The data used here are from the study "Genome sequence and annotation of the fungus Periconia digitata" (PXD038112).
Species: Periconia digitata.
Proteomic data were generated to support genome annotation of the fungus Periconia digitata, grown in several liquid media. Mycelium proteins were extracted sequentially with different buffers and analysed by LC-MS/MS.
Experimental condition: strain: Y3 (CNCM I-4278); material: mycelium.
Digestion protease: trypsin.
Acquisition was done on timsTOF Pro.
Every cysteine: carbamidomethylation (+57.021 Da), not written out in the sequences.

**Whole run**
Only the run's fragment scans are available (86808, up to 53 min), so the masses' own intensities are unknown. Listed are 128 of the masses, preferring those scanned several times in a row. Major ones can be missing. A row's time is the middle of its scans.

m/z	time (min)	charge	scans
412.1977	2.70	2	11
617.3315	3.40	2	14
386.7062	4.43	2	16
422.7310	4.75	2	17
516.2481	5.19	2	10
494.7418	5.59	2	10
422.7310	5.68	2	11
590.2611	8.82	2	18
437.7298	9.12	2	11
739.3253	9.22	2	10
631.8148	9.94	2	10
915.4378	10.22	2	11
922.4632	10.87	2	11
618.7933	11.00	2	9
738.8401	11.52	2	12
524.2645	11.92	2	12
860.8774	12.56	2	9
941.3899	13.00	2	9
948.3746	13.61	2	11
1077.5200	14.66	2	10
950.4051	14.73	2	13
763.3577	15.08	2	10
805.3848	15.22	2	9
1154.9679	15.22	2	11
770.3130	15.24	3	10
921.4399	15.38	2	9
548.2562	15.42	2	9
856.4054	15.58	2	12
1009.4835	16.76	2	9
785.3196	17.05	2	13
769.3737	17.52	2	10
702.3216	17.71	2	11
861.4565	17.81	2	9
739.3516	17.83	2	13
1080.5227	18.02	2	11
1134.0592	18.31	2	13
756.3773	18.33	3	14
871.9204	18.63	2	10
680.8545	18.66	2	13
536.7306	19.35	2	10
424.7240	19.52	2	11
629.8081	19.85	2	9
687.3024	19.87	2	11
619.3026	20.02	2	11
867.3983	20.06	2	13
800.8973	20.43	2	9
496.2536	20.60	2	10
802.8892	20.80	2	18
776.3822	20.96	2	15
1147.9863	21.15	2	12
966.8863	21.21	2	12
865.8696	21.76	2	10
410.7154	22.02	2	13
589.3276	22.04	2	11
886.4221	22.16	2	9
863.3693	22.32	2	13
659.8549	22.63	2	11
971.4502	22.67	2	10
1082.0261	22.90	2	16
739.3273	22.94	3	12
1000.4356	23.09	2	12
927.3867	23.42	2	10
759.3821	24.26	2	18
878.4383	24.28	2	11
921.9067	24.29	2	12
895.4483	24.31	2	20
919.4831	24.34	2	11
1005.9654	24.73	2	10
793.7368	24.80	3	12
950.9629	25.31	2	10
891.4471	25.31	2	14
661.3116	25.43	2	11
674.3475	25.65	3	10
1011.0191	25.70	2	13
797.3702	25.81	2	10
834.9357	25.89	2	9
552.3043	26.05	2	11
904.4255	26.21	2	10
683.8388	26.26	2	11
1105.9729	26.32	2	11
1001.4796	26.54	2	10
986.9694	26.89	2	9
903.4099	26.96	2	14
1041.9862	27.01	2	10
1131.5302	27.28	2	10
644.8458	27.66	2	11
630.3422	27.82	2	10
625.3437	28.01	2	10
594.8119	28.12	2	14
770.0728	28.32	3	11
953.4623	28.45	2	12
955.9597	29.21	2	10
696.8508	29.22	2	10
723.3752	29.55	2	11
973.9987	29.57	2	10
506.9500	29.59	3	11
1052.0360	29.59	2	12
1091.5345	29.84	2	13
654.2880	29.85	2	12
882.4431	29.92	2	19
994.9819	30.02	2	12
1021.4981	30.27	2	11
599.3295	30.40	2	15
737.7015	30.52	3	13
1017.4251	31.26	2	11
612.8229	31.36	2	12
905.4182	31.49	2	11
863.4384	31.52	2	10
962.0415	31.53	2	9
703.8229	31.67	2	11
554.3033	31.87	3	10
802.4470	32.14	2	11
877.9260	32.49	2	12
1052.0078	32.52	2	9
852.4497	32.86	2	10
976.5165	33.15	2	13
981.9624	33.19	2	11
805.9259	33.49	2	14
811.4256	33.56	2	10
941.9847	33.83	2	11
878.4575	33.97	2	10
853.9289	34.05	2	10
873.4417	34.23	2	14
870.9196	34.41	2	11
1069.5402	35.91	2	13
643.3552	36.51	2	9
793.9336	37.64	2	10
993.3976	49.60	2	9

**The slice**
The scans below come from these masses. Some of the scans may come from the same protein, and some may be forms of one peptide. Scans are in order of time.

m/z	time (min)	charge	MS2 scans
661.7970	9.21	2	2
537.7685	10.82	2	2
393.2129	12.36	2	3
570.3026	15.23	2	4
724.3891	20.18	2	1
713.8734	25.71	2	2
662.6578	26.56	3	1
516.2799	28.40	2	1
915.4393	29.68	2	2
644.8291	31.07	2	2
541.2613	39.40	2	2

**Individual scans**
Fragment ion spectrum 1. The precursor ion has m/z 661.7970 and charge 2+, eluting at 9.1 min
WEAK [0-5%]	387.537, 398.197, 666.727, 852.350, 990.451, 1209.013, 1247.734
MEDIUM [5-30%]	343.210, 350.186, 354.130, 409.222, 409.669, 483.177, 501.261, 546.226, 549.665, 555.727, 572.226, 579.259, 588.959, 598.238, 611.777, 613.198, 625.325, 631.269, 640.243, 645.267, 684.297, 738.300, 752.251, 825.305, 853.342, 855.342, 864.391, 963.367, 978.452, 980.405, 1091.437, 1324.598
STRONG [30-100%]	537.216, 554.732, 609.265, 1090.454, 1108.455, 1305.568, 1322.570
Fragment matches: y5 (609.27); y6 +E (738.30); y7 +N (852.35); y8 +Q (980.41); y9 +Q (1108.46); y9++ (554.73); y8-NH3 (963.37); y9-H2O (1090.45); y9-NH3 (1091.44); y9-NH3++ (546.23)
Shortlist:
1. TIQQNEEMSSR, very strong, 99%
From: BHLH domain-containing protein (PDIGIT_LOCUS1072, A0A9W4U2U4)

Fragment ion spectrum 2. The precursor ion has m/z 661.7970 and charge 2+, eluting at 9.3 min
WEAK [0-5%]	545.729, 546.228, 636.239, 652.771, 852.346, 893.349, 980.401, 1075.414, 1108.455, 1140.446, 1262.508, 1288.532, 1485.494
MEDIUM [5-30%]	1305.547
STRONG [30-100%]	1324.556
The same precursor as scan 1 and at about the same time. The peaks in common include that scan's y7, y8 and y9.
Fragment matches: y7 (852.35); y8 +Q (980.40); y9 +Q (1108.46); y9-H2O++ (545.73); y9-NH3++ (546.23)
Shortlist:
1. TIQQNEEMSSR, strong, 90%
From: BHLH domain-containing protein (PDIGIT_LOCUS1072, A0A9W4U2U4)

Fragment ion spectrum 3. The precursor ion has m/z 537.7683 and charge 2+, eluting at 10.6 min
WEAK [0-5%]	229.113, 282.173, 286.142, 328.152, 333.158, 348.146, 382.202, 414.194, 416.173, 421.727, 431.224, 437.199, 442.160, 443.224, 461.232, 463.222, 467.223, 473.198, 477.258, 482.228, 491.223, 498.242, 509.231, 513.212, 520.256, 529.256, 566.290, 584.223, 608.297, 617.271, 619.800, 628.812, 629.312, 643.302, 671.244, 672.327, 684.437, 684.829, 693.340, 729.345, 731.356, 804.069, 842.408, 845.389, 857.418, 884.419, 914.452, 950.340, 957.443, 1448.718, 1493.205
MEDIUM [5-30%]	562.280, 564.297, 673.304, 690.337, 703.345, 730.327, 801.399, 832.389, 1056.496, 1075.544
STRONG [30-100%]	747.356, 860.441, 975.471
Fragment matches: y4 (461.23); y5 +T (562.28); y6 +Q (690.34); y7 +G (747.36); y8 +I (860.44); y9 +D (975.47); y4-H2O (443.22); y6-H2O (672.33); y6-NH3 (673.30); y7-H2O (729.35); y7-NH3 (730.33); precursor-NH3++ (529.26); internal-DIGQ (414.19); internal-TQDA (416.17); internal-QTQD (473.20)
Shortlist:
1. VDIGQTQDAK, very strong, 99%
From: BHLH domain-containing protein (PDIGIT_LOCUS1072, A0A9W4U2U4)

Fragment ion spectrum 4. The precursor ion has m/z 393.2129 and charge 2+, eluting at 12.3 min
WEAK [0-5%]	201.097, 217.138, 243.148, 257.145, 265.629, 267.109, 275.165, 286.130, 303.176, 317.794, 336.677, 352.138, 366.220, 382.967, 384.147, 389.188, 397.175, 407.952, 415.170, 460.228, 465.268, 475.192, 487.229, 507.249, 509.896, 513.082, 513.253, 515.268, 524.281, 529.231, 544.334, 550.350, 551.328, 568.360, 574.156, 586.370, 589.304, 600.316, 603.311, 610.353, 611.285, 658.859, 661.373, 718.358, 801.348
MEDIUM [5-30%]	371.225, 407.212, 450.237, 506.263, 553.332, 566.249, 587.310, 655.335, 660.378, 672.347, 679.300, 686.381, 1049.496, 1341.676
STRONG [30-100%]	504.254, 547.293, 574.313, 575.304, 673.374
Fragment matches: y3 +MTR (407.21); y4 +P (504.25); y5 +A (575.30); y6 +P (672.35); y6++ (336.68); y4-NH3 (487.23); y6-NH3 (655.34)
Shortlist:
1. IPAPMTR, weak, 50%
From: BHLH domain-containing protein (PDIGIT_LOCUS1072, A0A9W4U2U4), if the peptide is right

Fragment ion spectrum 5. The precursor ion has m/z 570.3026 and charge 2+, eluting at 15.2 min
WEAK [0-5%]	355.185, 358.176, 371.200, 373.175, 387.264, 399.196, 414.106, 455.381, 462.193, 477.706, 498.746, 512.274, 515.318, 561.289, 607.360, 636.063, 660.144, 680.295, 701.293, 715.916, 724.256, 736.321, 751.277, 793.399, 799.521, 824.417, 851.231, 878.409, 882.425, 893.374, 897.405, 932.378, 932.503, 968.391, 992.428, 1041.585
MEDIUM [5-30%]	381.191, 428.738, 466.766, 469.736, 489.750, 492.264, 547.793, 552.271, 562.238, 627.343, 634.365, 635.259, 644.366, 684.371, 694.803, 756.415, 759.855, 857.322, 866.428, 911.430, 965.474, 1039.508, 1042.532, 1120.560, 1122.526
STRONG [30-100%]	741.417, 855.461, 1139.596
Fragment matches: y3 +VLR (387.26); y4 +Q (515.32); y5 +E (644.37); y6 +P (741.42); y7 +N (855.46); y8++ +Q (492.26); b4 (399.20); y5-NH3 (627.34); b4-H2O (381.19); b7-NH3 (736.32); a4 (371.20)
Shortlist:
1. VGQNPEQVLR, strong, 95%
From: Programmed cell death protein 2 C-terminal domain-containing protein (PDIGIT_LOCUS11563, A0A9W4XRY1)

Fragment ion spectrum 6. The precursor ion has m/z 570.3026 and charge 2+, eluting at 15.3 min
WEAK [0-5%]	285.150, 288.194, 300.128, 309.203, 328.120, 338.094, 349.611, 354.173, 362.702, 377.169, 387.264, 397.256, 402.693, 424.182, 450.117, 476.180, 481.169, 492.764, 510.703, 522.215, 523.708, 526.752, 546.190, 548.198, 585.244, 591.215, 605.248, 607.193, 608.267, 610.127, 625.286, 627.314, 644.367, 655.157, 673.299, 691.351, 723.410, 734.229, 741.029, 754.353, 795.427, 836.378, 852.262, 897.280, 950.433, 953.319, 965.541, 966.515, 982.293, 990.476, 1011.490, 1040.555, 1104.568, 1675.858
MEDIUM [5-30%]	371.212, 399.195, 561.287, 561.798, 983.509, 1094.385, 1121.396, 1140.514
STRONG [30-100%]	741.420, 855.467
Same precursor as scan 5 and at about the same time. The peaks in common include that scan's b4, y3, y5, y6 and y7.
Fragment matches: y3 +VLR (387.26); y5 +EQ (644.37); y6 +P (741.42); y6++ (371.21); y7 +N (855.47); y8 +Q (983.51); y9 +G (1040.56); b3 +VGQ (285.15); b4 +N (399.20); b6 +PE (625.29); y6-H2O (723.41); y6-NH3++ (362.70); b6-NH3 (608.27); precursor-NH3++ (561.80); internal-GQN (300.13)
Shortlist:
1. VGQNPEQVLR, very strong, 99%
From: Programmed cell death protein 2 C-terminal domain-containing protein (PDIGIT_LOCUS11563, A0A9W4XRY1)

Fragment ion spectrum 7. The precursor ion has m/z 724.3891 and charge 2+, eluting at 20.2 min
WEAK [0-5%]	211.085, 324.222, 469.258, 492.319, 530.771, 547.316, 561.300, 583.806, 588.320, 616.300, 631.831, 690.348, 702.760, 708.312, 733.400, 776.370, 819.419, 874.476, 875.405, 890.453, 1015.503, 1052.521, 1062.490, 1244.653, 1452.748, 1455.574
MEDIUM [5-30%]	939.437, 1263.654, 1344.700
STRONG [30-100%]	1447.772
Fragment matches: y8 (776.37); y9 +Y (939.44); y10 +L (1052.52); y12++ +PL (631.83); b8 (874.48); b10++ +AD (530.77); b12 +AI (1244.65); b5-NH3 (492.32); precursor (1447.77)
Shortlist:
1. GKPLLYSDADAIGK, strong, 90%
From: Programmed cell death protein 2 C-terminal domain-containing protein (PDIGIT_LOCUS11563, A0A9W4XRY1)

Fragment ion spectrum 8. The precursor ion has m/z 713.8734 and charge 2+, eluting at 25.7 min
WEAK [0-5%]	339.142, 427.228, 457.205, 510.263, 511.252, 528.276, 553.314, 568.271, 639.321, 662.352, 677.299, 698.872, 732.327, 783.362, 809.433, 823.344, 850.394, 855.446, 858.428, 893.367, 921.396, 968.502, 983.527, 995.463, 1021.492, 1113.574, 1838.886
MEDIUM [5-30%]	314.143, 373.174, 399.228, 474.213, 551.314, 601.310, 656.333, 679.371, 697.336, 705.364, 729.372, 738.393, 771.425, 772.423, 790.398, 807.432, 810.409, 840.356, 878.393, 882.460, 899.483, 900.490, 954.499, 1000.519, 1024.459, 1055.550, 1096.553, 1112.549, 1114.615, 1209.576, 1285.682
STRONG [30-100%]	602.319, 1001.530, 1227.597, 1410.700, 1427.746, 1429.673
Fragment matches: y5 (601.31); y7 +GL (771.43); y8 +Q (899.48); y9 +T (1000.52); b4 (314.14); b5 +I (427.23); b6 +T (528.28); b7 +Q (656.33); y3-H2O (373.17); y8-NH3 (882.46); b6-H2O (510.26); b6-NH3 (511.25); b7-NH3 (639.32); precursor-NH3++ (705.36)
Shortlist:
1. AAGNITQGLPIEDK, strong, 90%
From: BHLH domain-containing protein (PDIGIT_LOCUS1072, A0A9W4U2U4)

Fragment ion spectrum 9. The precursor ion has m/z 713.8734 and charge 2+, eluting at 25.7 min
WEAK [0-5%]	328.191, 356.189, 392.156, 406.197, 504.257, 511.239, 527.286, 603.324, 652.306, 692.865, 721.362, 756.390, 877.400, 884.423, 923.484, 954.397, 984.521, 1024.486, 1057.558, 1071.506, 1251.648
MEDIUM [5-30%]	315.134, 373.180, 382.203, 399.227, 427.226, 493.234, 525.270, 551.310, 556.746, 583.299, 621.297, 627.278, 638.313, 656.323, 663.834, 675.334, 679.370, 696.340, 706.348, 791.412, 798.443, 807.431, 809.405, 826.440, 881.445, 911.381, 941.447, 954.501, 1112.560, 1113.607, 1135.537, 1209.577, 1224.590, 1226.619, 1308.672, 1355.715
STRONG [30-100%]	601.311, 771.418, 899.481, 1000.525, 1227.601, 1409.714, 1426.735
The same precursor as scan 8 and at about the same time. The peaks in common include scan 8's b5, b7, y5, y7, y8 and y9.
Fragment matches: y4 (504.26); y5 +P (601.31); y7 +GL (771.42); y8 +Q (899.48); y9 +T (1000.53); y10 +I (1113.61); y13 +AGN (1355.72); b5 (427.23); b7 +TQ (656.32); b9 +GL (826.44); b10 +P (923.48); y5-H2O (583.30); b6-NH3 (511.24); b7-H2O (638.31); b8-NH3 (696.34); b9-NH3 (809.41); a9 (798.44); precursor (1426.74); internal-AGNI (356.19)
Shortlist:
1. AAGNITQGLPIEDK, very strong, 99%
From: BHLH domain-containing protein (PDIGIT_LOCUS1072, A0A9W4U2U4)

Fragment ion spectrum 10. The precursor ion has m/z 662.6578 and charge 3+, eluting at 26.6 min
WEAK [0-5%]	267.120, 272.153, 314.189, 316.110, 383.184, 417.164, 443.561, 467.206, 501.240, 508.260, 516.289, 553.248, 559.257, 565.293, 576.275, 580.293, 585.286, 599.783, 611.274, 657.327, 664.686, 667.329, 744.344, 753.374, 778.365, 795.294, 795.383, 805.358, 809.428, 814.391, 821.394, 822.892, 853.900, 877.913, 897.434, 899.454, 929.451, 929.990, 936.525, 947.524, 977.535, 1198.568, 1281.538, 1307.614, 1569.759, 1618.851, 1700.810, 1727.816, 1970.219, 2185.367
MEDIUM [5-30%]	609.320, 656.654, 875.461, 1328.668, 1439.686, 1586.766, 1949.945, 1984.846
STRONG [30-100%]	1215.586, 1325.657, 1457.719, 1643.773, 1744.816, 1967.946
Fragment matches: y10 (1215.59); y11 +L (1328.67); y12 +E (1457.72); y13 +E (1586.77); y14 +G (1643.77); y15 +T (1744.82); y16++ +L (929.45); y2-NH3 (314.19); y10-NH3 (1198.57); y10-NH3++ (599.78); y12-H2O (1439.69); y15-NH3 (1727.82); b4-NH3 (383.18); b7-H2O (753.37); b16-H2O++ (897.43); precursor-H2O+++ (656.65); internal-GEE (316.11)
Shortlist:
1. QLTGEELPAELTEDERR, strong, 90%
From: BHLH domain-containing protein (PDIGIT_LOCUS1072, A0A9W4U2U4)

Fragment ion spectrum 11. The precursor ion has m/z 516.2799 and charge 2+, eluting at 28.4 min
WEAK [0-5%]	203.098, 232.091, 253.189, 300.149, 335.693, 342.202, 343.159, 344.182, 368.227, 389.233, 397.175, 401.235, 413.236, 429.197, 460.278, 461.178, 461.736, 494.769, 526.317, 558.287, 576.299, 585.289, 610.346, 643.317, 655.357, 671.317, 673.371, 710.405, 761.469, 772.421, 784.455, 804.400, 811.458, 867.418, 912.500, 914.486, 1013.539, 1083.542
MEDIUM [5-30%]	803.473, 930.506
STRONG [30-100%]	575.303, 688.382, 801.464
Fragment matches: y3 +IEK (389.23); y4 +A (460.28); y5 +D (575.30); y6 +L (688.38); y7 +L (801.46); y7++ (401.24); y8 +E (930.51); b3 +TEL (344.18); b6 +LDA (643.32); y5-NH3 (558.29); y6-H2O++ (335.69); y7-NH3 (784.46); y8-H2O (912.50); a2 (203.10); internal-LLD (342.20); internal-LLDA (413.24); internal-DAIE (429.20)
Shortlist:
1. TELLDAIEK, very strong, 99%
From: BHLH domain-containing protein (PDIGIT_LOCUS1072, A0A9W4U2U4)

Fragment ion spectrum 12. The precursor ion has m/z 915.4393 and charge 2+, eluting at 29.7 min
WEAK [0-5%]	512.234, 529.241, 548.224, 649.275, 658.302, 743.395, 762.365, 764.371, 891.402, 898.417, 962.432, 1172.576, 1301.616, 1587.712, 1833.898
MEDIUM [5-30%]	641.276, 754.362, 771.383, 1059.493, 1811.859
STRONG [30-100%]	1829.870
Against scan 10, this peptide measures about 156.09 Da lighter. Shifted by that mass: that scan's y10 to 1059.49 (y9 here), y11 to 1172.58 (y10 here), y12 to 1301.62 (y11 here).
Fragment matches: y4 (548.22); y5 +T (649.28); y6 +L (762.37); y7 +E (891.40); y8 +A (962.43); y9 +P (1059.49); y10 +L (1172.58); y11 +E (1301.62); b6 (658.30); b7 +L (771.38); b5-NH3 (512.23); b6-NH3 (641.28); b7-NH3 (754.36); a7 (743.40); precursor (1829.87)
Shortlist:
1. QLTGEELPAELTEDER, very strong, 99%
From: BHLH domain-containing protein (PDIGIT_LOCUS1072, A0A9W4U2U4)

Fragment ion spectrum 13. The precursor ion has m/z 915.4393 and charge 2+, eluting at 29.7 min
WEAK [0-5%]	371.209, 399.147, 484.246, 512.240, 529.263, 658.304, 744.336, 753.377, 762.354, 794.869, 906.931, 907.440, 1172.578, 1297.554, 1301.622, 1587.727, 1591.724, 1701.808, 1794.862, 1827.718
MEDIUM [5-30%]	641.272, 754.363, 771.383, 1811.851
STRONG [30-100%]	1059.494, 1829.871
Same precursor as scan 12 and at about the same time. Shared peaks include scan 12's b6, b7, y6, y9, y10 and y11.
Fragment matches: y6 (762.35); y9 +PAE (1059.49); y10 +L (1172.58); y11 +E (1301.62); y13++ +GE (744.34); y14++ +T (794.87); y15 +L (1701.81); b5 (529.26); b6 +E (658.30); b7 +L (771.38); b5-NH3 (512.24); b6-NH3 (641.27); b7-H2O (753.38); b7-NH3 (754.36); precursor-NH3++ (906.93); precursor (1829.87)
Shortlist:
1. QLTGEELPAELTEDER, strong, 90%
From: BHLH domain-containing protein (PDIGIT_LOCUS1072, A0A9W4U2U4)

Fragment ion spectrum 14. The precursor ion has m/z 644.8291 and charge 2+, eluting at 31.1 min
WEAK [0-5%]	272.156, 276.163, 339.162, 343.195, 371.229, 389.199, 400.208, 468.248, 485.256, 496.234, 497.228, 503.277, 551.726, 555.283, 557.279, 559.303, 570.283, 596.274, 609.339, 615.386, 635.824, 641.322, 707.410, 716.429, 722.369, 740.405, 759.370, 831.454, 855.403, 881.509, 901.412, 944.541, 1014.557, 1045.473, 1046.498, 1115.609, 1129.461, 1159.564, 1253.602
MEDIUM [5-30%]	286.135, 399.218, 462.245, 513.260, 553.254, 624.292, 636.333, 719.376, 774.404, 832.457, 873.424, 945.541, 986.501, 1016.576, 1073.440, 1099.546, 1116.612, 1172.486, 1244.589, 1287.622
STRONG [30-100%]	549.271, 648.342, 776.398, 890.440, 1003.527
Fragment matches: y2 +TR (276.16); y3 +W (462.25); y4 +S (549.27); y5 +V (648.34); y6 +A (719.38); y7 +G (776.40); y8 +N (890.44); y9 +L (1003.53); y10 +I (1116.61); b3 +GDI (286.14); b4 +L (399.22); b5 +N (513.26); b6 +G (570.28); b7 +A (641.32); b8 +V (740.41); y7-NH3 (759.37); y8-NH3 (873.42); y9-NH3 (986.50); b5-NH3 (496.23); b6-NH3 (553.25); b7-NH3 (624.29); b8-H2O (722.37); precursor-H2O++ (635.82); precursor-NH3++ (636.33)
Shortlist:
1. GDILNGAVSWTR, very strong, 99%
From: BHLH domain-containing protein (PDIGIT_LOCUS1072, A0A9W4U2U4)

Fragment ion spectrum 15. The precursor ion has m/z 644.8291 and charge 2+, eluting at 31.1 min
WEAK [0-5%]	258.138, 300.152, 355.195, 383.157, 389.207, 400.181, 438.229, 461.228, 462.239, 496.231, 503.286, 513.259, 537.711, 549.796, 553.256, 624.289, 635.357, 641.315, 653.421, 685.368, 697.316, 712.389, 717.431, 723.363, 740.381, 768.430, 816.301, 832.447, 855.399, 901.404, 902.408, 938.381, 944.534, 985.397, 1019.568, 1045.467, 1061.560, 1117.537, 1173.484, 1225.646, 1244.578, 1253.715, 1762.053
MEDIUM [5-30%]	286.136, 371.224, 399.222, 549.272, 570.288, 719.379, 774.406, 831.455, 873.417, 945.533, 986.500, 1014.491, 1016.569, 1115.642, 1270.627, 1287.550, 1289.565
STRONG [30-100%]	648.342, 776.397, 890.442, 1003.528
Same precursor as scan 14 and at about the same time. The peaks in common include that scan's b7, y3, y4, y5, y6, y7, y8 and y9.
Fragment matches: y3 +WTR (462.24); y4 +S (549.27); y5 +V (648.34); y6 +A (719.38); y7 +G (776.40); y8 +N (890.44); y9 +L (1003.53); b3 +GDI (286.14); b4 +L (399.22); b5 +N (513.26); b6 +G (570.29); b7 +A (641.32); b8 +V (740.38); y8-NH3 (873.42); y9-NH3 (986.50); y10-H2O++ (549.80); b5-NH3 (496.23); b6-NH3 (553.26); b7-NH3 (624.29); b8-NH3 (723.36); a3 (258.14); a4 (371.22); a8 (712.39)
Shortlist:
1. GDILNGAVSWTR, very strong, 99%
From: BHLH domain-containing protein (PDIGIT_LOCUS1072, A0A9W4U2U4)

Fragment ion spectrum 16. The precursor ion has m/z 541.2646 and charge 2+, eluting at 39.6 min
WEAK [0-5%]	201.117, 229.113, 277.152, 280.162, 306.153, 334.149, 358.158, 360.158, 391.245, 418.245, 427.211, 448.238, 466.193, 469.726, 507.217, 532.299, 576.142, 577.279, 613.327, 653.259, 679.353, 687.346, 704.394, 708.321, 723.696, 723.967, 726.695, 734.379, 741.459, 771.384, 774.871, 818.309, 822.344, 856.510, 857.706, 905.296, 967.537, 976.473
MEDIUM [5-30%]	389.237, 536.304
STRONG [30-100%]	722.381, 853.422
Fragment matches: y3 +LEK (389.24); y4 +F (536.30); y5 +W (722.38); y6 +M (853.42); y6++ (427.21); b3 +DLM (360.16)
Shortlist:
1. DLMWFLEK, very strong, 99%
From: BHLH domain-containing protein (PDIGIT_LOCUS1072, A0A9W4U2U4)

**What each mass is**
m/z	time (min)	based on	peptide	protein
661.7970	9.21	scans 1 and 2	TIQQNEEMSSR	BHLH domain-containing protein (A0A9W4U2U4)
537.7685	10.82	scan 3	VDIGQTQDAK	BHLH domain-containing protein (A0A9W4U2U4)
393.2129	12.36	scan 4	IPAPMTR (uncertain)	BHLH domain-containing protein (A0A9W4U2U4), if the peptide is right
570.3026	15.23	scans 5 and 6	VGQNPEQVLR	Programmed cell death protein 2 C-terminal domain-containing protein (A0A9W4XRY1)
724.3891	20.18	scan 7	GKPLLYSDADAIGK	Programmed cell death protein 2 C-terminal domain-containing protein (A0A9W4XRY1)
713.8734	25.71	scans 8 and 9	AAGNITQGLPIEDK	BHLH domain-containing protein (A0A9W4U2U4)
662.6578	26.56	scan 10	QLTGEELPAELTEDERR	BHLH domain-containing protein (A0A9W4U2U4)
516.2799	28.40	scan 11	TELLDAIEK	BHLH domain-containing protein (A0A9W4U2U4)
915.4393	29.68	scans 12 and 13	QLTGEELPAELTEDER	BHLH domain-containing protein (A0A9W4U2U4)
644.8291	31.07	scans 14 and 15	GDILNGAVSWTR	BHLH domain-containing protein (A0A9W4U2U4)
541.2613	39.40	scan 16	DLMWFLEK	BHLH domain-containing protein (A0A9W4U2U4)

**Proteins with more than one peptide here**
- Scans 1, 2, 3, 8, 9, 10, 11, 12, 13, 14, 15 and 16: 8 peptides of BHLH domain-containing protein (PDIGIT_LOCUS1072, A0A9W4U2U4). These scans cover residues 313-322, 398-411, 418-448, 451-467 and 470-478 of its 554 residues. Scan 4 may belong here too.
- Scans 5, 6 and 7: 2 peptides of Programmed cell death protein 2 C-terminal domain-containing protein (PDIGIT_LOCUS11563, A0A9W4XRY1). These scans cover residues 312-321 and 326-339 of its 440 residues.